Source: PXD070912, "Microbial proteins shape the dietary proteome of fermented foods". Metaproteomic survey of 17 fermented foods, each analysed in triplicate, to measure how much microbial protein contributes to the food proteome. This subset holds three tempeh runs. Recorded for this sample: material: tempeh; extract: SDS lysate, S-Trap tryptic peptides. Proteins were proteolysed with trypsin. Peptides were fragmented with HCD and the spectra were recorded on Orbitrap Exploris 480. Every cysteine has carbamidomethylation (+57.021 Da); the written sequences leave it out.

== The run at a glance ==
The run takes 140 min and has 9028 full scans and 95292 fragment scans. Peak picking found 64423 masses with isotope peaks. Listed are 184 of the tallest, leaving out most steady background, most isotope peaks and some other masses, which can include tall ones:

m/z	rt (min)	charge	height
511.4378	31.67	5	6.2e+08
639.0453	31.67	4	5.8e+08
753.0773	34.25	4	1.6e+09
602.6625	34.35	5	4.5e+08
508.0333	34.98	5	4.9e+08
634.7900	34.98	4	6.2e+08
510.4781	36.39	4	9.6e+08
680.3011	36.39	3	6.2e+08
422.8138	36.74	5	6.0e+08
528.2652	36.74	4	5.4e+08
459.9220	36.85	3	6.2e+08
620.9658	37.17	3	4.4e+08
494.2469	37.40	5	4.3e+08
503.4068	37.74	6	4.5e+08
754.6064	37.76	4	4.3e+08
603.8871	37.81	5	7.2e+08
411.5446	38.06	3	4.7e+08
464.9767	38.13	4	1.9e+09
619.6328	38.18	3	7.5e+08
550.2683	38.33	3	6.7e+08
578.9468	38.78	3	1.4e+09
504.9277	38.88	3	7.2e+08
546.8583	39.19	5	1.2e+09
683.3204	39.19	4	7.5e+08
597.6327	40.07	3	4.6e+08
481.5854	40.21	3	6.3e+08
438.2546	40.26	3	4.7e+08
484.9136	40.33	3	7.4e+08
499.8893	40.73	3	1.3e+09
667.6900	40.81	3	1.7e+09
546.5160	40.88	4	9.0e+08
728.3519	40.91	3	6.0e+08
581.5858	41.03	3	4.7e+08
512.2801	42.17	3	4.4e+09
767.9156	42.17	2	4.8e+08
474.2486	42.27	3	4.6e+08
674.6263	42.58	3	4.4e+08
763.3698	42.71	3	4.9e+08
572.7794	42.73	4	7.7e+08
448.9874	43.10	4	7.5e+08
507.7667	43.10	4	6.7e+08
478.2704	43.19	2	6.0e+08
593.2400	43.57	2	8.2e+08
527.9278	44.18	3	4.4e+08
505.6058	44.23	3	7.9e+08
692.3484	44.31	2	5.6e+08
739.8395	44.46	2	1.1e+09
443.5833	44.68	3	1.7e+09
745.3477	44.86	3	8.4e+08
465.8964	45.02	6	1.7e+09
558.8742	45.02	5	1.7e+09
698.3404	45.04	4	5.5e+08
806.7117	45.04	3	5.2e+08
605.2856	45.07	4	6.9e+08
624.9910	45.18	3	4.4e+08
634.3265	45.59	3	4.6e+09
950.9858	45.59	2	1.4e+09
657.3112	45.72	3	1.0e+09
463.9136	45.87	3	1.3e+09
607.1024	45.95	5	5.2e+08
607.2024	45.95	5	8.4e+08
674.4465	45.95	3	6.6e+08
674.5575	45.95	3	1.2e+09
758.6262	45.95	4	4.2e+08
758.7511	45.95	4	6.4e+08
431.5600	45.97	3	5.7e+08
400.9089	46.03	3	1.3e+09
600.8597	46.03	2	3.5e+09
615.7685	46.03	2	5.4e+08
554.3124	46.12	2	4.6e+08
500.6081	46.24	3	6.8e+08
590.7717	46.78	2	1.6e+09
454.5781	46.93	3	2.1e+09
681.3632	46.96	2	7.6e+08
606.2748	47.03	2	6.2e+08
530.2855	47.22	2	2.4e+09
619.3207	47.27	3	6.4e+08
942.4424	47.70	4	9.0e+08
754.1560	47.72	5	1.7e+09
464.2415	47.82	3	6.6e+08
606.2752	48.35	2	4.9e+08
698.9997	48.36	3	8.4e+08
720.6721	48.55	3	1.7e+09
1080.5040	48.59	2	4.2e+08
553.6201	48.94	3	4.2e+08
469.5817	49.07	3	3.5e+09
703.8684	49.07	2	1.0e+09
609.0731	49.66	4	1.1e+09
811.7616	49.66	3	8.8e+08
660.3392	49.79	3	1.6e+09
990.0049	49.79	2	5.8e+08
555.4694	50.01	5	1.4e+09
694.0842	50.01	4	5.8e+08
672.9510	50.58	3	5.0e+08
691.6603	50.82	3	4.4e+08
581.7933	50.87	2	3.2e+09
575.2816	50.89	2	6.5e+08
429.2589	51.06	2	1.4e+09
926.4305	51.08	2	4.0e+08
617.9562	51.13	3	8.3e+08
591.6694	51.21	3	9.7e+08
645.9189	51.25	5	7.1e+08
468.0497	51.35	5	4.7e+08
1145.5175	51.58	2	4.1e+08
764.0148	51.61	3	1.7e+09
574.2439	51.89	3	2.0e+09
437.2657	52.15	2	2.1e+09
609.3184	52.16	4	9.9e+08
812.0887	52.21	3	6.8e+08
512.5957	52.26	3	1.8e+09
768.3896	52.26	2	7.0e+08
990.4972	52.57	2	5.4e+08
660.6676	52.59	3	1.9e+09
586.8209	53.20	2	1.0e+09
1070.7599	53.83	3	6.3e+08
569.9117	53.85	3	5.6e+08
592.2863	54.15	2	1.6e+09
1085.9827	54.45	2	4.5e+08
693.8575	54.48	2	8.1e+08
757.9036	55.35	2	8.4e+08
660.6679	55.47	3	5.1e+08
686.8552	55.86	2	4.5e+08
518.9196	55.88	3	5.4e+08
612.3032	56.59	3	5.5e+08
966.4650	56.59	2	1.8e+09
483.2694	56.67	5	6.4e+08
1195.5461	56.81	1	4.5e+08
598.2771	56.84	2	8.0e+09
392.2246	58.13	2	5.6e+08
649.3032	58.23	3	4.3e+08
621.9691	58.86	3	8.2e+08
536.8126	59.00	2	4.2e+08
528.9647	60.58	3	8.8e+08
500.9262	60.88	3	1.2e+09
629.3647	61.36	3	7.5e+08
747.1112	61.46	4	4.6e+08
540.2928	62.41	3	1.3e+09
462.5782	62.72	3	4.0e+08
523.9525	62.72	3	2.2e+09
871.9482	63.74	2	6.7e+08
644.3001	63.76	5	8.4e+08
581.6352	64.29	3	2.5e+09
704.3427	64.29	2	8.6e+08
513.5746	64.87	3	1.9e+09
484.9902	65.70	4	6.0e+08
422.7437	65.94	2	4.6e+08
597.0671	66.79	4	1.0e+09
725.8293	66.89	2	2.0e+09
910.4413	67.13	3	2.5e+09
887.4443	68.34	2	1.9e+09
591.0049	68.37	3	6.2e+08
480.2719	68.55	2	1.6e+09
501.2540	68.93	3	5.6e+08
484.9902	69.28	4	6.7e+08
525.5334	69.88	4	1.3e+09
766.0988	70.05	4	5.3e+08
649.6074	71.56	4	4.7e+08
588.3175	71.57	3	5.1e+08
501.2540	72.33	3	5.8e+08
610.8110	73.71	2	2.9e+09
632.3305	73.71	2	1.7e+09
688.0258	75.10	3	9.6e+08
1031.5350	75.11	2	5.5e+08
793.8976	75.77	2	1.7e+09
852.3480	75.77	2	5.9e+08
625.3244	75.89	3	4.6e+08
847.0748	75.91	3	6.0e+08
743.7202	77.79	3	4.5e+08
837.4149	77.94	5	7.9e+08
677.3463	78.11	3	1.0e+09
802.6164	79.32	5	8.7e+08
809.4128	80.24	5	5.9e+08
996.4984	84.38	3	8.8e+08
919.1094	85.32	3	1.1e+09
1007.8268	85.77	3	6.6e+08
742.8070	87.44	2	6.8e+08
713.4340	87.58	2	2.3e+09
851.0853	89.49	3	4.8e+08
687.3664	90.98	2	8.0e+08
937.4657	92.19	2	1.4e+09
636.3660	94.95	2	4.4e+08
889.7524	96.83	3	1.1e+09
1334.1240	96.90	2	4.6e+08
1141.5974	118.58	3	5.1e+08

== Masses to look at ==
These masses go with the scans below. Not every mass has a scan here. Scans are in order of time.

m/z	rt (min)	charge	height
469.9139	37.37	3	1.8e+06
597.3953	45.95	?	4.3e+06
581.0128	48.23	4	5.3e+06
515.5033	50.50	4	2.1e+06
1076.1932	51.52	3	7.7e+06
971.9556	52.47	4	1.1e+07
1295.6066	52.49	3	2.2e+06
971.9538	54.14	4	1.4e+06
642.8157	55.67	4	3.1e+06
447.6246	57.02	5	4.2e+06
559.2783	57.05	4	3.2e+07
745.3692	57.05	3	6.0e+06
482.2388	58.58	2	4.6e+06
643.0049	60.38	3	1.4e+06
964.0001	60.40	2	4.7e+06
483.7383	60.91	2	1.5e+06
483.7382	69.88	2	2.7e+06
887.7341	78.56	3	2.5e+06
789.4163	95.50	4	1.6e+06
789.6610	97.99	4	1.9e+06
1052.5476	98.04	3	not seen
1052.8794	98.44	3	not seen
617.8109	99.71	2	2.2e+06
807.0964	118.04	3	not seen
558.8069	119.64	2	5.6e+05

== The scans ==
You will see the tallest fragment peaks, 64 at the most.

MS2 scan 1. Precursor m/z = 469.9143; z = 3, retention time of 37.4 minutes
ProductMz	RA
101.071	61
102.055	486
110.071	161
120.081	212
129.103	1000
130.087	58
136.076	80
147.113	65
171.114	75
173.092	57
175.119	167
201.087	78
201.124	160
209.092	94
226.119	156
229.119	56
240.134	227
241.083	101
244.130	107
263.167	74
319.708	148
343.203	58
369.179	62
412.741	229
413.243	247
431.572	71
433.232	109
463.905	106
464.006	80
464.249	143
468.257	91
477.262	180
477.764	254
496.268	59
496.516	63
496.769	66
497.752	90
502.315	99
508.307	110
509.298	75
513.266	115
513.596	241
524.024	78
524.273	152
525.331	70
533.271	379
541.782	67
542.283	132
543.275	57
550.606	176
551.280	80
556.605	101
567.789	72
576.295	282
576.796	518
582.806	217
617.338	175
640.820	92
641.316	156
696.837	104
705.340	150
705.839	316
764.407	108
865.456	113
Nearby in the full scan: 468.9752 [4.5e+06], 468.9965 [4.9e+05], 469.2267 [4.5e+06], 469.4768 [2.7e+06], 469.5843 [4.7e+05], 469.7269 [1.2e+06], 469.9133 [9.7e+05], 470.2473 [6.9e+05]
Assigned peaks:
| m/z | ion |
|---|---|
| 175.119 | y1 |
| 502.315 | y4 |
| 617.338 | y5 |
| 764.407 | y6 |
| 865.456 | y7 |
| 433.232 | y7++ |
| 497.752 | y8++ |
| 533.271 | y9++ |
| 582.806 | y10++ |
| 431.572 | y11+++ |
| 244.130 | b2 |
| 543.275 | b5 |
| 226.119 | b2-H2O |
| 463.905 | precursor-H2O+++ |
| 101.071 | imm Q |
| 102.055 | imm E |
| 120.081 | imm F |
Leading candidate: DKVAETFDQAKR
Estimated probability: 99%
Other possibilities: n/a

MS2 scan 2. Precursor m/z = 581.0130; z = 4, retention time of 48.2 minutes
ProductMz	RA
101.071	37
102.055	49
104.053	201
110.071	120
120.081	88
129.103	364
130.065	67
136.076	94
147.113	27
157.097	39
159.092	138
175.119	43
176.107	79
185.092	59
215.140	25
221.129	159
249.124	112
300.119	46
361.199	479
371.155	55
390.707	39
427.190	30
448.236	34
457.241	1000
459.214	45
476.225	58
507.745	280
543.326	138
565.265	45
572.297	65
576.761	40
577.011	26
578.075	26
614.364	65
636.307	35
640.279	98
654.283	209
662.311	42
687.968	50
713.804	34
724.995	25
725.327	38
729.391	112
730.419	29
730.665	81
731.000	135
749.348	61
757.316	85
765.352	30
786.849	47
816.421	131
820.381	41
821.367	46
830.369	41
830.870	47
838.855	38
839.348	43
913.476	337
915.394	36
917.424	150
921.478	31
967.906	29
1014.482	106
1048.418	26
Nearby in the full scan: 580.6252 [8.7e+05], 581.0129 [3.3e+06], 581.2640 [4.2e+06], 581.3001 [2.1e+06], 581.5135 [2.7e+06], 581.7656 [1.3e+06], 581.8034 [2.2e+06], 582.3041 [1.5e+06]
Assigned peaks:
| m/z | ion |
|---|---|
| 175.119 | y1 |
| 361.199 | y2 |
| 476.225 | y3 |
| 662.311 | y4 |
| 749.348 | y5 |
| 820.381 | y6 |
| 917.424 | y7 |
| 459.214 | y7++ |
| 1014.482 | y8 |
| 507.745 | y8++ |
| 713.804 | y11++ |
| 757.316 | y12++ |
| 838.855 | y13++ |
| 687.968 | y16+++ |
| 730.665 | y17+++ |
| 654.283 | b10++ |
| 786.849 | b13++ |
| 830.369 | b14++ |
| 821.367 | b14-H2O++ |
| 576.761 | precursor-NH3++++ |
| 101.071 | imm Q |
| 102.055 | imm E |
| 104.053 | imm M |
| 110.071 | imm H |
| 136.076 | imm Y |
| 159.092 | imm W |
| 577.011 | precursor-NH3++++ M+1 |
| 731.000 | y17+++ M+1 |
| 830.870 | b14++ M+1 |
Leading candidate: MKKEQYSCDHPPASWDWR
Estimated probability: 99%
Other possibilities: n/a

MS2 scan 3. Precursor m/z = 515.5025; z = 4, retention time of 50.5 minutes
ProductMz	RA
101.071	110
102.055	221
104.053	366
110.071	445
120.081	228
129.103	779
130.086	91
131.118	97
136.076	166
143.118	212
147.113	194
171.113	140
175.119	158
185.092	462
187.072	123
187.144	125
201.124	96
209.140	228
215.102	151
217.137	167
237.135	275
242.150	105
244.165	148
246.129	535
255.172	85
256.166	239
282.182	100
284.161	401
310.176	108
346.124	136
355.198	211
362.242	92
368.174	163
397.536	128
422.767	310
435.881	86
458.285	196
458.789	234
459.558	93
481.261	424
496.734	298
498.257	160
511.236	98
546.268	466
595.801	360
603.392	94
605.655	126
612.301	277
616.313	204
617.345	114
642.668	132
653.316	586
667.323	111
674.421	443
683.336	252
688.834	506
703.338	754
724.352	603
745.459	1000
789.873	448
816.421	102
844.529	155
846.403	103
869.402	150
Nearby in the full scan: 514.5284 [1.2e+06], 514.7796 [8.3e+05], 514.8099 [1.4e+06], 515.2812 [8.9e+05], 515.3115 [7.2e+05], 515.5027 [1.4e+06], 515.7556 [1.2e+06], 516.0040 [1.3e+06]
Assigned peaks:
| m/z | ion |
|---|---|
| 175.119 | y1 |
| 246.129 | y3++ |
| 496.734 | y7++ |
| 546.268 | y8++ |
| 595.801 | y9++ |
| 397.536 | y9+++ |
| 653.316 | y10++ |
| 435.881 | y10+++ |
| 688.834 | y11++ |
| 459.558 | y11+++ |
| 724.352 | y12++ |
| 789.873 | y13++ |
| 237.135 | b2 |
| 368.174 | b3 |
| 481.261 | b4 |
| 612.301 | b5 |
| 683.336 | b6 |
| 869.402 | b8 |
| 209.140 | a2 |
| 187.072 | internal AD |
| 215.102 | internal DV |
| 102.055 | imm E |
| 104.053 | imm M |
| 110.071 | imm H |
Leading candidate: HVMIMAADVVKEEDCRR
Estimated probability: 99%
Other possibilities: n/a

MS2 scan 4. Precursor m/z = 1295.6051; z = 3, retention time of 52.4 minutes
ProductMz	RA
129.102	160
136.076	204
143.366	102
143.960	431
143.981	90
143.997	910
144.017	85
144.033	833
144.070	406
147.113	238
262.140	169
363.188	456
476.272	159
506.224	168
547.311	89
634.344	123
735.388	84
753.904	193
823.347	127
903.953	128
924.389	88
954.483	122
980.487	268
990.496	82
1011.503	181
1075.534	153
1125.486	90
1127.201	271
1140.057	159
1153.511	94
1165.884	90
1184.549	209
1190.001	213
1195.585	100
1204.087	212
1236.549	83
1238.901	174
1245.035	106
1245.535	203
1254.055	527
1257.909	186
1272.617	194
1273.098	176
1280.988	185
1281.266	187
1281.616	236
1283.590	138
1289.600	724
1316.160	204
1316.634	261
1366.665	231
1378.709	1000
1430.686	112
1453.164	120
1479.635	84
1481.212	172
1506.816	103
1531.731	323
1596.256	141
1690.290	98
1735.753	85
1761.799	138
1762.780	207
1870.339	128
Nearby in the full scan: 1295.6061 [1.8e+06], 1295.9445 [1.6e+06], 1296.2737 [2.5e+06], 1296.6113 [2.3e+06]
Assigned peaks:
| m/z | ion |
|---|---|
| 147.113 | y1 |
| 262.140 | y2 |
| 363.188 | y3 |
| 476.272 | y4 |
| 547.311 | y5 |
| 634.344 | y6 |
| 735.388 | y7 |
| 980.487 | y10 |
| 1378.709 | y14 |
| 1506.816 | y15 |
| 753.904 | y15++ |
| 903.953 | y18++ |
| 954.483 | y19++ |
| 1011.503 | y20++ |
| 1075.534 | y21++ |
| 1140.057 | y22++ |
| 1204.087 | y23++ |
| 1272.617 | y24++ |
| 1366.665 | y26++ |
| 1430.686 | y27++ |
| 1481.212 | y28++ |
| 1531.731 | y29++ |
| 1596.256 | y30++ |
| 1690.290 | y32++ |
| 1184.549 | y34+++ |
| 1238.901 | y35+++ |
| 1257.909 | y36+++ |
| 506.224 | b5 |
| 823.347 | b8 |
| 924.389 | b9 |
| 1153.511 | b11 |
| 1735.753 | b16 |
| 1125.486 | b21++ |
| 1190.001 | b22++ |
| 1254.055 | b23++ |
| 1453.164 | b27++ |
| 1761.799 | b34++ |
| 129.102 | y1-H2O |
| 1195.585 | y23-NH3++ |
| 1236.549 | b12-H2O |
| 1245.035 | b23-H2O++ |
| 1245.535 | b23-NH3++ |
| 1289.600 | precursor-H2O+++ |
| 136.076 | imm Y |
Leading candidate: LGYGDSTETTQTSHQEQNTGNEKPSTISSATSAITDK
Estimated probability: 99%
Other possibilities: n/a

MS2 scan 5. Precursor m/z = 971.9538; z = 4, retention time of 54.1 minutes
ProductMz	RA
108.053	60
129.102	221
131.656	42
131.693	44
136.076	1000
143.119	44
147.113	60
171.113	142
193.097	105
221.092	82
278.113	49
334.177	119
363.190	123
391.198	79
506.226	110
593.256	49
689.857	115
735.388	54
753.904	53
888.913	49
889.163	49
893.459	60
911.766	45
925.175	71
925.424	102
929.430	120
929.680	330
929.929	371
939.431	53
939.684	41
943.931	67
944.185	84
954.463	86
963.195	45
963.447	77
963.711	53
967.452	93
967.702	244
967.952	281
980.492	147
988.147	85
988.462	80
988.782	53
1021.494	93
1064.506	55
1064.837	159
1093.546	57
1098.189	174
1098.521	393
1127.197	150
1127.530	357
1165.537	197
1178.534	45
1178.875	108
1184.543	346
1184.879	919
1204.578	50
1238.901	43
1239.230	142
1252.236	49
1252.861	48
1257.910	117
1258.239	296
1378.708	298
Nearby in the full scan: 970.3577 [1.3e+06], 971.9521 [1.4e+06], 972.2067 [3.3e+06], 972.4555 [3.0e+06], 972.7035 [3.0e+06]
The same neutral mass as scan 4, at another charge, but 2 min later. Recurring here: scan 4's y3, y7, y10, y14, y15++, y34+++, y35+++ and y36+++.
Assigned peaks:
| m/z | ion |
|---|---|
| 147.113 | y1 |
| 363.190 | y3 |
| 735.388 | y7 |
| 893.459 | y9 |
| 980.492 | y10 |
| 1378.708 | y14 |
| 689.857 | y14++ |
| 753.904 | y15++ |
| 1021.494 | y29+++ |
| 1064.506 | y30+++ |
| 1098.189 | y31+++ |
| 1127.197 | y32+++ |
| 1165.537 | y33+++ |
| 1184.543 | y34+++ |
| 1238.901 | y35+++ |
| 929.430 | y35++++ |
| 1257.910 | y36+++ |
| 171.113 | b2 |
| 334.177 | b3 |
| 391.198 | b4 |
| 506.226 | b5 |
| 593.256 | b6 |
| 129.102 | y1-H2O |
| 143.119 | a2 |
| 967.452 | precursor-H2O++++ |
| 967.702 | precursor-NH3++++ |
| 193.097 | internal GY-CO |
| 221.092 | internal GY |
| 278.113 | internal GYG |
| 136.076 | imm Y |
| 929.680 | y35++++ M+1 |
| 929.929 | y35++++ M+2 |
| 967.952 | precursor-NH3++++ M+1 |
| 1064.837 | y30+++ M+1 |
| 1098.521 | y31+++ M+1 |
| 1127.530 | y32+++ M+1 |
| 1184.879 | y34+++ M+1 |
| 1239.230 | y35+++ M+1 |
| 1258.239 | y36+++ M+1 |
Leading candidate: LGYGDSTETTQTSHQEQNTGNEKPSTISSATSAITDK
Estimated probability: 90%
Other possibilities: n/a

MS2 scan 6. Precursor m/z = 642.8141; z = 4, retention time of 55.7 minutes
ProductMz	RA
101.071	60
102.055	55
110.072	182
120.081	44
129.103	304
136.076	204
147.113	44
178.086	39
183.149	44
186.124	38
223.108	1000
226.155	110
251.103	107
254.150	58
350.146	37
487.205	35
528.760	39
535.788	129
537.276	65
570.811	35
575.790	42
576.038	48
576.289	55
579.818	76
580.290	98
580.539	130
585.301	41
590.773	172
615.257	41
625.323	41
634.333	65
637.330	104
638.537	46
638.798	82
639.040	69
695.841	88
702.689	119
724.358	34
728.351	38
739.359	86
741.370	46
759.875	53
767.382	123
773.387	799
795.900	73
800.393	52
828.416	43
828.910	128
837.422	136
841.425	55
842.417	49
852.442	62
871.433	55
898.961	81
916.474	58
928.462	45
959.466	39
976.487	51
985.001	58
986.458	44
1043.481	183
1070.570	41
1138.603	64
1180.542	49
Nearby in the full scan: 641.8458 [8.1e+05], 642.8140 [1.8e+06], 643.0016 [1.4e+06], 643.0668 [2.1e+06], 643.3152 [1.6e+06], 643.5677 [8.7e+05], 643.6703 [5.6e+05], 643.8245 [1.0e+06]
Assigned peaks:
| m/z | ion |
|---|---|
| 637.330 | y5 |
| 800.393 | y6 |
| 871.433 | y7 |
| 986.458 | y8 |
| 1043.481 | y9 |
| 1180.542 | y10 |
| 590.773 | y10++ |
| 695.841 | y12++ |
| 739.359 | y13++ |
| 795.900 | y14++ |
| 852.442 | y15++ |
| 916.474 | y16++ |
| 985.001 | y17++ |
| 702.689 | y18+++ |
| 773.387 | y20+++ |
| 580.290 | y20++++ |
| 251.103 | b2 |
| 638.798 | y11-NH3++ |
| 976.487 | y17-NH3++ |
| 223.108 | a2 |
| 350.146 | internal PDH |
| 487.205 | internal PDHH |
| 728.351 | internal PDHHQI |
| 101.071 | imm Q |
| 110.072 | imm H |
| 136.076 | imm Y |
| 580.539 | y20++++ M+1 |
Leading candidate: SYPDHHQILSPIHGDAYTYTPR
Estimated probability: 99%
Other possibilities: n/a

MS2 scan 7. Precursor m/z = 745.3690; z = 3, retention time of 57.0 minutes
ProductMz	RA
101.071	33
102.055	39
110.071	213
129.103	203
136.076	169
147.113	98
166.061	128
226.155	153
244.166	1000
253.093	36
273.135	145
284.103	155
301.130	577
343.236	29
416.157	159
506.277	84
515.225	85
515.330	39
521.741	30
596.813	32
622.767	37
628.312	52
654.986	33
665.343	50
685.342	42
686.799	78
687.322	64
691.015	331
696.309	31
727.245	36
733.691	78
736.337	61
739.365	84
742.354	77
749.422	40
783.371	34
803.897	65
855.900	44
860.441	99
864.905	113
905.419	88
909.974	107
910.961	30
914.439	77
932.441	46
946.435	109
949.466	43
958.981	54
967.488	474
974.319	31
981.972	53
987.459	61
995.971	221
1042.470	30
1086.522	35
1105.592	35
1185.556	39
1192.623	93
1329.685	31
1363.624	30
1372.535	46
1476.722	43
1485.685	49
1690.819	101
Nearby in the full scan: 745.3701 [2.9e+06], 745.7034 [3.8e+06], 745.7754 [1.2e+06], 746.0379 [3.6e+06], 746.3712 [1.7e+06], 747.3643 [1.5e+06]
Assigned peaks:
| m/z | ion |
|---|---|
| 147.113 | y1 |
| 244.166 | y2 |
| 343.236 | y3 |
| 749.422 | y6 |
| 1105.592 | y9 |
| 1192.623 | y10 |
| 596.813 | y10++ |
| 1329.685 | y11 |
| 665.343 | y11++ |
| 803.897 | y13++ |
| 860.441 | y14++ |
| 909.974 | y15++ |
| 967.488 | y16++ |
| 691.015 | y17+++ |
| 301.130 | b2 |
| 416.157 | b3 |
| 515.225 | b4 |
| 628.312 | b5 |
| 742.354 | b6 |
| 905.419 | b7 |
| 1042.470 | b8 |
| 521.741 | b8++ |
| 622.767 | b10++ |
| 686.799 | b11++ |
| 1485.685 | b12 |
| 864.905 | b14++ |
| 946.435 | b15++ |
| 995.971 | b16++ |
| 129.103 | y1-H2O |
| 226.155 | y2-H2O |
| 958.981 | y16-NH3++ |
| 855.900 | b14-H2O++ |
| 987.459 | b16-NH3++ |
| 273.135 | a2 |
| 739.365 | precursor-H2O+++ |
| 253.093 | internal HD |
| 101.071 | imm Q |
| 110.071 | imm H |
| 136.076 | imm Y |
Leading candidate: YHDVLNYHSDQIKDYVPK
Estimated probability: 99%
Other possibilities: n/a

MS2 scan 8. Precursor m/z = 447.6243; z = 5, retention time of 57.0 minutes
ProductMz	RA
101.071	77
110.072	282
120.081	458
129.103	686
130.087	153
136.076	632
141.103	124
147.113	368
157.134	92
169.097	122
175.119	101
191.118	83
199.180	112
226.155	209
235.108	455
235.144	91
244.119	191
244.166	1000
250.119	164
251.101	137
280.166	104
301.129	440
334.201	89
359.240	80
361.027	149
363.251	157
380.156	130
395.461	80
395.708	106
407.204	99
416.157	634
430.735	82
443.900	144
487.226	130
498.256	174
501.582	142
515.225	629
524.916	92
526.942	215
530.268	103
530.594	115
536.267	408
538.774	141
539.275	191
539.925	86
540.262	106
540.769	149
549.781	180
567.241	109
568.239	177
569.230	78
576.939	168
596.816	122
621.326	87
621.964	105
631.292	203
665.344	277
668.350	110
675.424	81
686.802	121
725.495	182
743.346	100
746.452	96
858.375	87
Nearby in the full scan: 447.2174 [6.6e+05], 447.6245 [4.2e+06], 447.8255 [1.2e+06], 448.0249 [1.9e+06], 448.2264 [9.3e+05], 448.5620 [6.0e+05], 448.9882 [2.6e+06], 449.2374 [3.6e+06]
The same neutral mass as scan 7, in a different charge state and at about the same time. Shared peaks include scan 7's b2, b3, b4, b11++, y1, y2, y10++ and y11++.
Assigned peaks:
| m/z | ion |
|---|---|
| 147.113 | y1 |
| 244.166 | y2 |
| 621.326 | y5 |
| 596.816 | y10++ |
| 665.344 | y11++ |
| 443.900 | y11+++ |
| 498.256 | y12+++ |
| 536.267 | y13+++ |
| 301.129 | b2 |
| 416.157 | b3 |
| 515.225 | b4 |
| 686.802 | b11++ |
| 743.346 | b12++ |
| 576.939 | b14+++ |
| 631.292 | b15+++ |
| 129.103 | y1-H2O |
| 130.087 | y1-NH3 |
| 226.155 | y2-H2O |
| 101.071 | imm Q |
| 110.072 | imm H |
| 136.076 | imm Y |
Leading candidate: YHDVLNYHSDQIKDYVPK
Estimated probability: 99%
Other possibilities: n/a

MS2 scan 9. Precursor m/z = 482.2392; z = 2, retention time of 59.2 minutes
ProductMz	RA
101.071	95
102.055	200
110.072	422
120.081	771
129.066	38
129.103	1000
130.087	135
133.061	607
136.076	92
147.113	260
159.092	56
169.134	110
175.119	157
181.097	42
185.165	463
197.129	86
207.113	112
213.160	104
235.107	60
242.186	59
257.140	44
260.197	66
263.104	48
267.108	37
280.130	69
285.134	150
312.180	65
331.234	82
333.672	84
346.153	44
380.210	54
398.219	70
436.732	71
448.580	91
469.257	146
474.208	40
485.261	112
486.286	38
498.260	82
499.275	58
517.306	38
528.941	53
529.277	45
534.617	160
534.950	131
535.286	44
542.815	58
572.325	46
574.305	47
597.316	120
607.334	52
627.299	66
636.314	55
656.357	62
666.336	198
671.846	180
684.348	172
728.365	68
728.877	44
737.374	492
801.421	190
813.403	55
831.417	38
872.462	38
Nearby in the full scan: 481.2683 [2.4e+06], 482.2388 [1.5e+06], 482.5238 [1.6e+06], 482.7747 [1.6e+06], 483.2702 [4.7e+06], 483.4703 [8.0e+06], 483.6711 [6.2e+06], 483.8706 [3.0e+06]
Assigned peaks:
| m/z | ion |
|---|---|
| 133.061 | y1 |
| 280.130 | y2 |
| 285.134 | b2 |
| 398.219 | b3 |
| 469.257 | b4 |
| 597.316 | b5 |
| 684.348 | b6 |
| 831.417 | b7 |
| 263.104 | y2-NH3 |
| 380.210 | b3-H2O |
| 666.336 | b6-H2O |
| 333.672 | b6-H2O++ |
| 813.403 | b7-H2O |
| 257.140 | a2 |
| 656.357 | a6 |
| 101.071 | imm Q |
| 110.072 | imm H |
| 120.081 | imm F |
Leading candidate: HFLAQSFN
Estimated probability: 99%
Other possibilities: n/a

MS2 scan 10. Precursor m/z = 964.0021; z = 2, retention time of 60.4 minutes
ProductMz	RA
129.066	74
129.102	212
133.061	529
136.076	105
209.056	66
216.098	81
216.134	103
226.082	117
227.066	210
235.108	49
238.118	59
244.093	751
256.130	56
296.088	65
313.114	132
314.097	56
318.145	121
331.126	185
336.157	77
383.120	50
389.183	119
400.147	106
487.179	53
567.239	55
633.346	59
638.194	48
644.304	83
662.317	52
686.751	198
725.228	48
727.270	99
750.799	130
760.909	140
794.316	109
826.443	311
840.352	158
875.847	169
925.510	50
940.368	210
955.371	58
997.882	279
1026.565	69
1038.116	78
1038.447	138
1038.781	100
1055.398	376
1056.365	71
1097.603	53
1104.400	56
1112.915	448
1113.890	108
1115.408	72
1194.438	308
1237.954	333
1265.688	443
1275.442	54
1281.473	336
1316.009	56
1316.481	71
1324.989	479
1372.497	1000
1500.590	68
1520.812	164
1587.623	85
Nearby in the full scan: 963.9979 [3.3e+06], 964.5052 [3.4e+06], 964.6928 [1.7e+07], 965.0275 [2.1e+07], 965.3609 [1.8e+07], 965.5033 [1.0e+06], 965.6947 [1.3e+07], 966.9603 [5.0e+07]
Assigned peaks:
| m/z | ion |
|---|---|
| 826.443 | y8 |
| 925.510 | y9 |
| 1026.565 | y10 |
| 1097.603 | y11 |
| 1265.688 | y13 |
| 633.346 | y13++ |
| 1520.812 | y16 |
| 760.909 | y16++ |
| 235.108 | b2 |
| 336.157 | b3 |
| 662.317 | b7 |
| 129.102 | y1-H2O |
| 318.145 | b3-H2O |
| 389.183 | b4-H2O |
| 644.304 | b7-H2O |
Leading candidate: SFTAPSAPAATVPQSAQAPK
Estimated probability: 90%
Other possibilities: n/a

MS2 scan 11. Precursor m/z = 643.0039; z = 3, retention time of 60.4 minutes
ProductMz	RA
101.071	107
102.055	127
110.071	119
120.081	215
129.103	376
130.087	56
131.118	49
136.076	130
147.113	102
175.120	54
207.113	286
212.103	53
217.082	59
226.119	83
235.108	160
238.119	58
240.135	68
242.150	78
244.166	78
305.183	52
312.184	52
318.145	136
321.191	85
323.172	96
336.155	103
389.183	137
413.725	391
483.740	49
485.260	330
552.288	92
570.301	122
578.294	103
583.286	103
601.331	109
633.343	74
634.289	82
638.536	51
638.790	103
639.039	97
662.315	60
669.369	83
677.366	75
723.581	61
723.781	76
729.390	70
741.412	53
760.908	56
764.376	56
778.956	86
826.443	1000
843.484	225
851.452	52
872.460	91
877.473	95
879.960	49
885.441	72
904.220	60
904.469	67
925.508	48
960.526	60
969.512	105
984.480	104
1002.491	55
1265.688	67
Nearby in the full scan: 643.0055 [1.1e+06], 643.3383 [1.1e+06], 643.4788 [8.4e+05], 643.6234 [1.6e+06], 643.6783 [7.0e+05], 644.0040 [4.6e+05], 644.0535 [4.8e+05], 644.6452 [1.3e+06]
The same neutral mass as scan 10, in a different charge state and at about the same time. Recurring here: scan 10's b2, b3, b7, y8, y9, y13, y13++ and y16++.
Assigned peaks:
| m/z | ion |
|---|---|
| 147.113 | y1 |
| 244.166 | y2 |
| 601.331 | y6 |
| 729.390 | y7 |
| 826.443 | y8 |
| 413.725 | y8++ |
| 925.508 | y9 |
| 1265.688 | y13 |
| 633.343 | y13++ |
| 760.908 | y16++ |
| 235.108 | b2 |
| 336.155 | b3 |
| 662.315 | b7 |
| 1002.491 | b11 |
| 129.103 | y1-H2O |
| 130.087 | y1-NH3 |
| 318.145 | b3-H2O |
| 389.183 | b4-H2O |
| 984.480 | b11-H2O |
| 207.113 | a2 |
| 226.119 | internal PQ |
| 240.135 | internal APA |
| 583.286 | internal PQSAQA |
| 101.071 | imm Q |
| 120.081 | imm F |
Leading candidate: SFTAPSAPAATVPQSAQAPK
Estimated probability: 99%
Other possibilities: n/a

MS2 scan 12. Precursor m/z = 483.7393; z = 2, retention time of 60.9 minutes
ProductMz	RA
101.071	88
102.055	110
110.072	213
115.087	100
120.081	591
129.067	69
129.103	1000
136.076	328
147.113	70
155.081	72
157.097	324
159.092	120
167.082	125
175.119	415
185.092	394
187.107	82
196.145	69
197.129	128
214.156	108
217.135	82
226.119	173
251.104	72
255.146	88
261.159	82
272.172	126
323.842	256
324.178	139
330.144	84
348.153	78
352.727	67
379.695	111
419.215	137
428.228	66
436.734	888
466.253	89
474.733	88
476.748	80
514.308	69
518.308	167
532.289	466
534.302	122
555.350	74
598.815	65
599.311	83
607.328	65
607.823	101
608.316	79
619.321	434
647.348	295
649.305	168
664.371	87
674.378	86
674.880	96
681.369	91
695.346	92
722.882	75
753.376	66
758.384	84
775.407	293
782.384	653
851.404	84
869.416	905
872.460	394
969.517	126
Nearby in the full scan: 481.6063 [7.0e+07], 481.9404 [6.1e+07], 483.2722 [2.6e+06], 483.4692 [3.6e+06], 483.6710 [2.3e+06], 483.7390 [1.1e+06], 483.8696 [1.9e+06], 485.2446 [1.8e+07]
Assigned peaks:
| m/z | ion |
|---|---|
| 175.119 | y1 |
| 272.172 | y2 |
| 532.289 | y4 |
| 619.321 | y5 |
| 782.384 | y6 |
| 869.416 | y7 |
| 185.092 | b2 |
| 348.153 | b3 |
| 255.146 | y2-NH3 |
| 851.404 | y7-H2O |
| 167.082 | b2-H2O |
| 330.144 | b3-H2O |
| 157.097 | a2 |
| 474.733 | precursor-H2O++ |
| 136.076 | imm Y |
Leading candidate: PSYSPYPR
Estimated probability: 99%
Other possibilities: n/a

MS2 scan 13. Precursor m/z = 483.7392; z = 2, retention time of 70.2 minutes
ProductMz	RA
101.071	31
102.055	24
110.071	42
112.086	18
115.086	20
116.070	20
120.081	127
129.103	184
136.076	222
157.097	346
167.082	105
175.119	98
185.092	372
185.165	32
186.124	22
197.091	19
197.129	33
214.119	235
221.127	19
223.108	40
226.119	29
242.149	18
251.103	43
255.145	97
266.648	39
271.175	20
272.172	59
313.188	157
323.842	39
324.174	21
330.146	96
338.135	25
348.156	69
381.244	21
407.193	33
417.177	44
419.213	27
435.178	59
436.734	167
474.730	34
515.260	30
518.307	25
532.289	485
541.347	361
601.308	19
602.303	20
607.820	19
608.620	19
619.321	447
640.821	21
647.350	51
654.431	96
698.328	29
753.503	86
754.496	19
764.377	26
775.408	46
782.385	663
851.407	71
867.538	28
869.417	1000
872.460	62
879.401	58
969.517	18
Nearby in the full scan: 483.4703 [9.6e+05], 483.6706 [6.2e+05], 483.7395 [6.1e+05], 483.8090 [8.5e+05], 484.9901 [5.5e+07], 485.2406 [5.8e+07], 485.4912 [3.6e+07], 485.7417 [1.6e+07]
The same precursor as scan 12, but 9 min later. Shared peaks include scan 12's b2, b3, y1, y2, y4, y5, y6 and y7.
Assigned peaks:
| m/z | ion |
|---|---|
| 175.119 | y1 |
| 272.172 | y2 |
| 532.289 | y4 |
| 266.648 | y4++ |
| 619.321 | y5 |
| 782.385 | y6 |
| 869.417 | y7 |
| 185.092 | b2 |
| 348.156 | b3 |
| 255.145 | y2-NH3 |
| 515.260 | y4-NH3 |
| 601.308 | y5-H2O |
| 764.377 | y6-H2O |
| 851.407 | y7-H2O |
| 167.082 | b2-H2O |
| 330.146 | b3-H2O |
| 417.177 | b4-H2O |
| 157.097 | a2 |
| 474.730 | precursor-H2O++ |
| 223.108 | internal SY-CO |
| 251.103 | internal SY |
| 338.135 | internal SYS |
| 112.086 | imm R-NH3 |
| 136.076 | imm Y |
Leading candidate: PSYSPYPR
Estimated probability: 99%
Other possibilities: n/a

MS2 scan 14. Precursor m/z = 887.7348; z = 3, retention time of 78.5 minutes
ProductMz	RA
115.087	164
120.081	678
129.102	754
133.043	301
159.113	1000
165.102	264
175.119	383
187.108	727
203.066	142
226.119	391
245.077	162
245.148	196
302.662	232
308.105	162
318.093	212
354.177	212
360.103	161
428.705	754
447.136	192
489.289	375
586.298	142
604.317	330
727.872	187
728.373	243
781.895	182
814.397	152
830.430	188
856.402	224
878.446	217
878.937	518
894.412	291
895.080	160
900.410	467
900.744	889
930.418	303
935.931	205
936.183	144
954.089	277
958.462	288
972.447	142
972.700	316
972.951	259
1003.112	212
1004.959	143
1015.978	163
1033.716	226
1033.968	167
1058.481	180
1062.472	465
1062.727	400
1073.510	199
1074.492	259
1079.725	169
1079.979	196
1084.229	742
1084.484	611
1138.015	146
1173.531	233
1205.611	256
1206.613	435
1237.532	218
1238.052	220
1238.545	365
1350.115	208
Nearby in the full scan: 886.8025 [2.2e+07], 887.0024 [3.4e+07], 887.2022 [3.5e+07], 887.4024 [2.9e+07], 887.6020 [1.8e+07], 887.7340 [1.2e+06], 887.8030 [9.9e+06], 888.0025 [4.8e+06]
Assigned peaks:
| m/z | ion |
|---|---|
| 930.418 | y8 |
| 1237.532 | y10 |
| 1058.481 | y17++ |
| 1238.052 | y20++ |
| 187.108 | b2 |
| 129.102 | y1-H2O |
| 1033.968 | b17-H2O++ |
| 159.113 | a2 |
| 120.081 | imm F |
| 133.043 | imm C(cam) |
| 1238.545 | y20++ M+1 |
Leading candidate: VSDDEFNNYKLVFCPQQAEDDK
Estimated probability: 60%
Other possibilities: n/a

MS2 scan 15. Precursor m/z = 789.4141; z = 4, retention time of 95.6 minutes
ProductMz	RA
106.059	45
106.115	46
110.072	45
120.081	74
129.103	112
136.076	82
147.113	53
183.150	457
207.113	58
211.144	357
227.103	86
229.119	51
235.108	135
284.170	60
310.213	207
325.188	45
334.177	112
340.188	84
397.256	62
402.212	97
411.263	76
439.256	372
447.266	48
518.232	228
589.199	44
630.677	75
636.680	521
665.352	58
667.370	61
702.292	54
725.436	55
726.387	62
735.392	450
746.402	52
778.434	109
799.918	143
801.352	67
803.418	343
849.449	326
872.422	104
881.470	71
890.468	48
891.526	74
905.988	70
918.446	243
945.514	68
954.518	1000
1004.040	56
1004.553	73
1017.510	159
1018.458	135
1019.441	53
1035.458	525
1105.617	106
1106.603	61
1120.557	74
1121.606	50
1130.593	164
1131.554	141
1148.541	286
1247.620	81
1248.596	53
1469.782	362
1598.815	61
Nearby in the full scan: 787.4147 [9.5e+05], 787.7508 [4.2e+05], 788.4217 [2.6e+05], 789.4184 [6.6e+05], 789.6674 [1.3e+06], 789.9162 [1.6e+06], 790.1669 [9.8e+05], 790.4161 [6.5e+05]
Assigned peaks:
| m/z | ion |
|---|---|
| 147.113 | y1 |
| 284.170 | y2 |
| 397.256 | y3 |
| 746.402 | y6 |
| 803.418 | y7 |
| 402.212 | y7++ |
| 918.446 | y8 |
| 1017.510 | y9 |
| 1130.593 | y10 |
| 1469.782 | y13 |
| 735.392 | y13++ |
| 1598.815 | y14 |
| 799.918 | y14++ |
| 849.449 | y15++ |
| 905.988 | y16++ |
| 954.518 | y17++ |
| 636.680 | y17+++ |
| 1004.040 | y18++ |
| 235.108 | b2 |
| 334.177 | b3 |
| 447.266 | b4 |
| 1035.458 | b9 |
| 1148.541 | b10 |
| 1247.620 | b11 |
| 129.103 | y1-H2O |
| 726.387 | y13-H2O++ |
| 945.514 | y17-H2O++ |
| 207.113 | a2 |
| 183.150 | internal PI-CO |
| 211.144 | internal PI |
| 227.103 | internal EP |
| 229.119 | internal VE |
| 310.213 | internal LVP |
| 340.188 | internal PEI |
| 439.256 | internal PIVE |
| 665.352 | internal PIVEPE |
| 667.370 | internal PEILVD |
| 110.072 | imm H |
| 136.076 | imm Y |
Leading candidate: YAVICQENGLVPIVEPEILVDGPHDIHK
Estimated probability: 99%
Other possibilities: n/a

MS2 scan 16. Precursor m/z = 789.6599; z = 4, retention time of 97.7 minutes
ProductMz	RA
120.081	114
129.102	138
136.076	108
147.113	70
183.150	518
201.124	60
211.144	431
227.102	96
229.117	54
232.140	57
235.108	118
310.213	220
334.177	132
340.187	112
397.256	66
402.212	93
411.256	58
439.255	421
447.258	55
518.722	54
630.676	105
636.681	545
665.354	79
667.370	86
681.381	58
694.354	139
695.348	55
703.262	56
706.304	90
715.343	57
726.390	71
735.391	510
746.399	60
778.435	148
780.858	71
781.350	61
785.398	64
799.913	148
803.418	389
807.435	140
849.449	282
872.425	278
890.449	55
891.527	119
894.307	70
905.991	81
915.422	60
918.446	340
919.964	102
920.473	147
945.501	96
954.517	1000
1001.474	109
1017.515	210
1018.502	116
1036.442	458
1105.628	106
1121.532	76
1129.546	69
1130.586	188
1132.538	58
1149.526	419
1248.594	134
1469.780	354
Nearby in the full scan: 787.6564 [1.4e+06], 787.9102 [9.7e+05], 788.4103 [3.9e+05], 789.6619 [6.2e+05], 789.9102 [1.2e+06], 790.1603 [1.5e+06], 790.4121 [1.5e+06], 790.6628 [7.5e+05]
Against scan 15, the neutral mass is about 0.98 Da heavier. Recurring here: that scan's y9, y13, y13++, y14++, y15++, y16++, y17++ and y17+++. Shifted by that mass: scan 15's b9 to 1036.442, b10 to 1149.526, b11 to 1248.594.
Assigned peaks:
| m/z | ion |
|---|---|
| 147.113 | y1 |
| 397.256 | y3 |
| 746.399 | y6 |
| 803.418 | y7 |
| 402.212 | y7++ |
| 918.446 | y8 |
| 1017.515 | y9 |
| 1469.780 | y13 |
| 735.391 | y13++ |
| 799.913 | y14++ |
| 849.449 | y15++ |
| 905.991 | y16++ |
| 954.517 | y17++ |
| 636.681 | y17+++ |
| 235.108 | b2 |
| 334.177 | b3 |
| 447.258 | b4 |
| 1036.442 | b9 |
| 1149.526 | b10 |
| 1248.594 | b11 |
| 129.102 | y1-H2O |
| 1121.532 | a10 |
| 785.398 | precursor-NH3++++ |
| 183.150 | internal PI-CO |
| 201.124 | internal VE-CO |
| 211.144 | internal PI |
| 227.102 | internal EP |
| 229.117 | internal VE |
| 310.213 | internal LVP |
| 340.187 | internal PEI |
| 439.255 | internal PIVE |
| 665.354 | internal PIVEPE |
| 667.370 | internal PEILVD |
| 136.076 | imm Y |
Leading candidate: YAVICQEN(+0.98)GLVPIVEPEILVDGPHDIHK
Estimated probability: 85%
Other possibilities: YAVICQ(+0.98)ENGLVPIVEPEILVDGPHDIHK 10%

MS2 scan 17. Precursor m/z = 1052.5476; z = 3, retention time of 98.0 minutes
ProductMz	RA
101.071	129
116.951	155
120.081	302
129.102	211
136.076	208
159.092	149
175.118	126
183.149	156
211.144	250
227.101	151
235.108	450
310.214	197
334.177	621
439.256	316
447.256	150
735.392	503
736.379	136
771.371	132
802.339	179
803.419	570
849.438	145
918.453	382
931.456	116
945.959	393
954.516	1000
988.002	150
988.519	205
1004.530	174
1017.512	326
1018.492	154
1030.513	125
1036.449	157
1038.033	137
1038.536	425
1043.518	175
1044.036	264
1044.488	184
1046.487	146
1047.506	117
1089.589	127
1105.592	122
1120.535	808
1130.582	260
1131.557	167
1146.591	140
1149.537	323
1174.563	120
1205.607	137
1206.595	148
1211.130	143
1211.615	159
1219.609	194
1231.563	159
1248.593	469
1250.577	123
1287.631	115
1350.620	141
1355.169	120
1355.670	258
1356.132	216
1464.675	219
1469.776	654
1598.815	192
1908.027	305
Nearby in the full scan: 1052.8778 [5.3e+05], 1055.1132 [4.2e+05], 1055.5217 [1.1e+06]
Same neutral mass as scan 16, at another charge and at about the same time. Recurring here: that scan's b11, y7, y8, y9, y13, y13++, y15++ and y17++.
Assigned peaks:
| m/z | ion |
|---|---|
| 803.419 | y7 |
| 918.453 | y8 |
| 1017.512 | y9 |
| 1130.582 | y10 |
| 1469.776 | y13 |
| 735.392 | y13++ |
| 1598.815 | y14 |
| 849.438 | y15++ |
| 1908.027 | y17 |
| 954.516 | y17++ |
| 1211.130 | y22++ |
| 1355.169 | y24++ |
| 235.108 | b2 |
| 334.177 | b3 |
| 447.256 | b4 |
| 1036.449 | b9 |
| 1149.537 | b10 |
| 1248.593 | b11 |
| 129.102 | y1-H2O |
| 1231.563 | b11-NH3 |
| 183.149 | internal PI-CO |
| 211.144 | internal PI |
| 227.101 | internal EP |
| 310.214 | internal LVP |
| 439.256 | internal PIVE |
| 101.071 | imm Q |
| 136.076 | imm Y |
| 1355.670 | y24++ M+1 |
Leading candidate: YAVICQEN(+0.98)GLVPIVEPEILVDGPHDIHK
Estimated probability: 80%
Other possibilities: n/a

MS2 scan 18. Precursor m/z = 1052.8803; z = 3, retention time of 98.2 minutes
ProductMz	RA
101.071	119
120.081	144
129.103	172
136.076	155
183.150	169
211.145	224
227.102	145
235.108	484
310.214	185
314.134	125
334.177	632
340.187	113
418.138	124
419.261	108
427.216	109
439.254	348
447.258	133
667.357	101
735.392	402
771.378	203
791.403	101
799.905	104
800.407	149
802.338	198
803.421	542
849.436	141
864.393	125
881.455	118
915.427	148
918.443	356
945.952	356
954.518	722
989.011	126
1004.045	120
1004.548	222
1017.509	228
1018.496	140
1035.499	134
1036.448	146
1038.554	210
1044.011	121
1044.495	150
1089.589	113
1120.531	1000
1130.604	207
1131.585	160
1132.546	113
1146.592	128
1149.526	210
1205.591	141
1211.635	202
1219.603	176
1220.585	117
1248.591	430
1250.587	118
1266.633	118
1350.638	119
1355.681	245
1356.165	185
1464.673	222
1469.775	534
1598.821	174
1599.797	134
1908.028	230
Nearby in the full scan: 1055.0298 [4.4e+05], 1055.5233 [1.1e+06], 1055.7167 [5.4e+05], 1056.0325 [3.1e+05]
Assigned peaks:
| m/z | ion |
|---|---|
| 803.421 | y7 |
| 918.443 | y8 |
| 1017.509 | y9 |
| 1130.604 | y10 |
| 1469.775 | y13 |
| 735.392 | y13++ |
| 1598.821 | y14 |
| 799.905 | y14++ |
| 849.436 | y15++ |
| 1908.028 | y17 |
| 954.518 | y17++ |
| 1004.045 | y18++ |
| 235.108 | b2 |
| 334.177 | b3 |
| 447.258 | b4 |
| 864.393 | b7 |
| 1036.448 | b9 |
| 1149.526 | b10 |
| 1248.591 | b11 |
| 129.103 | y1-H2O |
| 1355.681 | y12-NH3 |
| 791.403 | y14-NH3++ |
| 1266.633 | y23-NH3++ |
| 183.150 | internal PI-CO |
| 211.145 | internal PI |
| 227.102 | internal EP |
| 310.214 | internal LVP |
| 340.187 | internal PEI |
| 418.138 | internal CQE |
| 439.254 | internal PIVE |
| 101.071 | imm Q |
| 136.076 | imm Y |
| 800.407 | y14++ M+1 |
| 1004.548 | y18++ M+1 |
Leading candidate: YAVICQEN(+0.98)GLVPIVEPEILVDGPHDIHK isolated at M+1
Estimated probability: 90%
Other possibilities: n/a

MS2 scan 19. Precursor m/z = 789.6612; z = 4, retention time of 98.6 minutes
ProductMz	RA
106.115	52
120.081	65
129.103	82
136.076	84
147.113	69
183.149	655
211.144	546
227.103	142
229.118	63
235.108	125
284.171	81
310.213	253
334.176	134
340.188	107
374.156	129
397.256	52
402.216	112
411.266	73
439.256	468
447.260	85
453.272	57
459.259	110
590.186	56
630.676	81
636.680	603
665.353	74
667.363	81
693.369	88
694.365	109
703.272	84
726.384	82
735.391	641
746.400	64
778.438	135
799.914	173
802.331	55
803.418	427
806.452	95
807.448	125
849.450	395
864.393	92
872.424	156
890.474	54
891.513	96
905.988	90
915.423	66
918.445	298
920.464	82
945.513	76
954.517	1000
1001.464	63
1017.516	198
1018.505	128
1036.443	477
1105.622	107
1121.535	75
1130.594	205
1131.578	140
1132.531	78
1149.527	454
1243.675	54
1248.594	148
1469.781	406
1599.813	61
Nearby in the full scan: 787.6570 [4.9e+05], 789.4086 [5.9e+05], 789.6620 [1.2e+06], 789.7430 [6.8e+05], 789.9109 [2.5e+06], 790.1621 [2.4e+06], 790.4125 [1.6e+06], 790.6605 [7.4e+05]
The same precursor as scan 16. The peaks in common include scan 16's y9, y13, y13++, y14++, y15++, y16++, y17++ and y17+++.
Assigned peaks:
| m/z | ion |
|---|---|
| 147.113 | y1 |
| 284.171 | y2 |
| 397.256 | y3 |
| 746.400 | y6 |
| 803.418 | y7 |
| 402.216 | y7++ |
| 918.445 | y8 |
| 1017.516 | y9 |
| 1130.594 | y10 |
| 1243.675 | y11 |
| 1469.781 | y13 |
| 735.391 | y13++ |
| 799.914 | y14++ |
| 849.450 | y15++ |
| 905.988 | y16++ |
| 954.517 | y17++ |
| 636.680 | y17+++ |
| 235.108 | b2 |
| 334.176 | b3 |
| 447.260 | b4 |
| 864.393 | b7 |
| 1036.443 | b9 |
| 1149.527 | b10 |
| 1248.594 | b11 |
| 129.103 | y1-H2O |
| 726.384 | y13-H2O++ |
| 945.513 | y17-H2O++ |
| 1121.535 | a10 |
| 183.149 | internal PI-CO |
| 211.144 | internal PI |
| 227.103 | internal EP |
| 229.118 | internal VE |
| 310.213 | internal LVP |
| 340.188 | internal PEI |
| 439.256 | internal PIVE |
| 453.272 | internal PEIL |
| 665.353 | internal PIVEPE |
| 667.363 | internal PEILVD |
| 136.076 | imm Y |
Leading candidate: YAVICQEN(+0.98)GLVPIVEPEILVDGPHDIHK
Estimated probability: 95%
Other possibilities: n/a

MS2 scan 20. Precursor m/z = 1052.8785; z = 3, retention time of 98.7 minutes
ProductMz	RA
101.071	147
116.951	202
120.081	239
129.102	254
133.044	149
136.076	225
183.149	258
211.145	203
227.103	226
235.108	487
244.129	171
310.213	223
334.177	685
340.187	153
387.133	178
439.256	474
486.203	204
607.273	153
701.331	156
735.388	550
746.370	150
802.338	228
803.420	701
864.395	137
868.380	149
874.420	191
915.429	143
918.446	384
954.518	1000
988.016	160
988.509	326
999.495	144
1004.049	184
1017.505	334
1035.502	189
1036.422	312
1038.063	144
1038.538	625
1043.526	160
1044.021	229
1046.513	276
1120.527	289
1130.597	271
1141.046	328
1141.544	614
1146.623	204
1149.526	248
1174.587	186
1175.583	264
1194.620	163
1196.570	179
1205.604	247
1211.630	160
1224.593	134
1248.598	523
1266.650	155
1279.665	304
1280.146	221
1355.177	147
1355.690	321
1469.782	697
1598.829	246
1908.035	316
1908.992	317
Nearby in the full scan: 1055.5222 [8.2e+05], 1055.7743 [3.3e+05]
Assigned peaks:
| m/z | ion |
|---|---|
| 803.420 | y7 |
| 918.446 | y8 |
| 1017.505 | y9 |
| 1130.597 | y10 |
| 1469.782 | y13 |
| 735.388 | y13++ |
| 1598.829 | y14 |
| 1908.035 | y17 |
| 954.518 | y17++ |
| 1004.049 | y18++ |
| 1146.623 | y21++ |
| 1355.177 | y24++ |
| 235.108 | b2 |
| 334.177 | b3 |
| 864.395 | b7 |
| 1149.526 | b10 |
| 1248.598 | b11 |
| 129.102 | y1-H2O |
| 999.495 | y9-H2O |
| 1355.690 | y12-NH3 |
| 1266.650 | y23-NH3++ |
| 183.149 | internal PI-CO |
| 211.145 | internal PI |
| 227.103 | internal EP |
| 310.213 | internal LVP |
| 340.187 | internal PEI |
| 439.256 | internal PIVE |
| 101.071 | imm Q |
| 133.044 | imm C(cam) |
| 136.076 | imm Y |
Leading candidate: YAVICQEN(+0.98)GLVPIVEPEILVDGPHDIHK isolated at M+1
Estimated probability: 90%
Other possibilities: n/a

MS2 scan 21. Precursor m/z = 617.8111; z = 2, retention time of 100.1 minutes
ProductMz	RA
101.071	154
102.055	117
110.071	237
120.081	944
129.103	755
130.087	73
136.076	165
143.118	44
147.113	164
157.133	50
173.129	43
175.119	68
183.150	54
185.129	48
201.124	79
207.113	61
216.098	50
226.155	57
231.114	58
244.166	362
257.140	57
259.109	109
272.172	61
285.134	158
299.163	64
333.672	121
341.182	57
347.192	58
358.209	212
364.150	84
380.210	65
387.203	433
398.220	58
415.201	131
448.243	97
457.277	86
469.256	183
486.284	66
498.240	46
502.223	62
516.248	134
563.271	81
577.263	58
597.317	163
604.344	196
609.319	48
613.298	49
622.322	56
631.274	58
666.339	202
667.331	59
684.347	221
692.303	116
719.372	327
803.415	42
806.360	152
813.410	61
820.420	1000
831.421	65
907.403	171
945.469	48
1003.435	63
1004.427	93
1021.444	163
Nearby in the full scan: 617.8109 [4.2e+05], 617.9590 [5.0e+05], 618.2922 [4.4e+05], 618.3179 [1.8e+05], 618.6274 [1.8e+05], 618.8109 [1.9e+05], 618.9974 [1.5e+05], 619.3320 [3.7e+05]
Assigned peaks:
| m/z | ion |
|---|---|
| 147.113 | y1 |
| 244.166 | y2 |
| 358.209 | y3 |
| 457.277 | y4 |
| 604.344 | y5 |
| 719.372 | y6 |
| 820.420 | y7 |
| 259.109 | b2 |
| 415.201 | b4 |
| 516.248 | b5 |
| 631.274 | b6 |
| 129.103 | y1-H2O |
| 130.087 | y1-NH3 |
| 226.155 | y2-H2O |
| 341.182 | y3-NH3 |
| 498.240 | b5-H2O |
| 231.114 | a2 |
| 387.203 | a4 |
| 173.129 | internal VT-CO |
| 201.124 | internal VT |
| 364.150 | internal TDF |
| 101.071 | imm Q |
| 120.081 | imm F |
Leading candidate: (-17.03)-QFGVTDFVNPK
Estimated probability: 99%
Other possibilities: n/a
Looks chimeric with: HFLAQSFNTNEDTAEK [z=3] - b2 285.134, y3 347.192, b3 398.220, y4 448.243, b4 469.256, y5 563.271, b5 597.317, b6 684.347, b7 831.421, y8 907.403, y9 1021.444

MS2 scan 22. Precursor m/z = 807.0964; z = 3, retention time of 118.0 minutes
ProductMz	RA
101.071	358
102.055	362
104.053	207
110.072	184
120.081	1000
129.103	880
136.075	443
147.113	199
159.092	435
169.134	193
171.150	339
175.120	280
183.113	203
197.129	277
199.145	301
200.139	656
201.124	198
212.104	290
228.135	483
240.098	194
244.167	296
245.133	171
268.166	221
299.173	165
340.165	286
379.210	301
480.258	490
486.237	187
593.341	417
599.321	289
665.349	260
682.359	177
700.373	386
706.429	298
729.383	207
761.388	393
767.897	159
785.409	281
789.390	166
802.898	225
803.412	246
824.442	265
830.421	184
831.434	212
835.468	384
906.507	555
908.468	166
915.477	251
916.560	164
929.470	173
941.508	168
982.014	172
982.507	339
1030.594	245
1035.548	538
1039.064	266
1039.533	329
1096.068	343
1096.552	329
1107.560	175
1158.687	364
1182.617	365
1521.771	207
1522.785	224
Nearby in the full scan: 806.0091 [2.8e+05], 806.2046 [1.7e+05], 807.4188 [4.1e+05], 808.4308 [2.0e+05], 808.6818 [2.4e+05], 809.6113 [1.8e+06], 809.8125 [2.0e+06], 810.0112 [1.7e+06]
Assigned peaks:
| m/z | ion |
|---|---|
| 175.120 | y1 |
| 379.210 | y3 |
| 480.258 | y4 |
| 593.341 | y5 |
| 706.429 | y6 |
| 835.468 | y7 |
| 906.507 | y8 |
| 1035.548 | y9 |
| 1182.617 | y10 |
| 1521.771 | y13 |
| 761.388 | y13++ |
| 199.145 | b2 |
| 171.150 | a2 |
| 268.166 | internal PVA |
| 340.165 | internal PNQ |
| 486.237 | internal PVASM |
| 599.321 | internal PVASML |
| 101.071 | imm Q |
| 102.055 | imm E |
| 104.053 | imm M |
| 120.081 | imm F |
| 1522.785 | y13 M+1 |
Leading candidate: VVPVASMLTPNQFEAELLTGFR
Estimated probability: 99%
Other possibilities: n/a

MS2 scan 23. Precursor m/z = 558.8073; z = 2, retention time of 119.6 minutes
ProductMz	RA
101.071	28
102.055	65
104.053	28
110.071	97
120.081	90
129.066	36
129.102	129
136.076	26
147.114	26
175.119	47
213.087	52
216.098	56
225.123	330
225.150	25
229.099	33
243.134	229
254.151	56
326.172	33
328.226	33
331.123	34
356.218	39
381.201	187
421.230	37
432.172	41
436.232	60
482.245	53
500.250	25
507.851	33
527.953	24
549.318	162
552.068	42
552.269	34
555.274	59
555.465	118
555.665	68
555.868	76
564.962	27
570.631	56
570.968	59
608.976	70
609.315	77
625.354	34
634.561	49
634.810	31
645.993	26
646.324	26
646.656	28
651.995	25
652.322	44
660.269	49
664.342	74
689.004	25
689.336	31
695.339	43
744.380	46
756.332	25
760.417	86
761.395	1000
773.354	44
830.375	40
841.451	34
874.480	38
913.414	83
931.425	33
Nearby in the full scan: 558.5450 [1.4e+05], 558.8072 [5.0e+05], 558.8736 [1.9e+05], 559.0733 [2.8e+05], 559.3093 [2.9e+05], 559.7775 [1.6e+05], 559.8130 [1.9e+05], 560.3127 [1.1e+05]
Assigned peaks: none made
Leading candidate: unassigned

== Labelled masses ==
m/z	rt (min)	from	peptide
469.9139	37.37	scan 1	DKVAETFDQAKR
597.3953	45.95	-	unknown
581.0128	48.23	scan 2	MKKEQYSCDHPPASWDWR
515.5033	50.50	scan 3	HVMIMAADVVKEEDCRR
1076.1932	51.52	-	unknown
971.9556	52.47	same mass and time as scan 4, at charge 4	LGYGDSTETTQTSHQEQNTGNEKPSTISSATSAITDK
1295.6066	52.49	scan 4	LGYGDSTETTQTSHQEQNTGNEKPSTISSATSAITDK
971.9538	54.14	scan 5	LGYGDSTETTQTSHQEQNTGNEKPSTISSATSAITDK
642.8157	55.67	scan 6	SYPDHHQILSPIHGDAYTYTPR
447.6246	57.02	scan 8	YHDVLNYHSDQIKDYVPK
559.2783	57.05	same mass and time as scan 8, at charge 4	YHDVLNYHSDQIKDYVPK
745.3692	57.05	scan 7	YHDVLNYHSDQIKDYVPK
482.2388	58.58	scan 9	HFLAQSFN
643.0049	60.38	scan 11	SFTAPSAPAATVPQSAQAPK
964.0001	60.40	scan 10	SFTAPSAPAATVPQSAQAPK
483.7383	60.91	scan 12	PSYSPYPR
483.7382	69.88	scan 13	PSYSPYPR
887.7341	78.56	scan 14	VSDDEFNNYKLVFCPQQAEDDK (uncertain)
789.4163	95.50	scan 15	YAVICQENGLVPIVEPEILVDGPHDIHK
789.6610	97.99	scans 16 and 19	YAVICQEN(+0.98)GLVPIVEPEILVDGPHDIHK
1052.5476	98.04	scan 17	YAVICQEN(+0.98)GLVPIVEPEILVDGPHDIHK (uncertain)
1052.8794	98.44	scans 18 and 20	YAVICQEN(+0.98)GLVPIVEPEILVDGPHDIHK isolated at M+1
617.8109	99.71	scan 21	(-17.03)-QFGVTDFVNPK
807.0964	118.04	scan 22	VVPVASMLTPNQFEAELLTGFR
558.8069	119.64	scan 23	unknown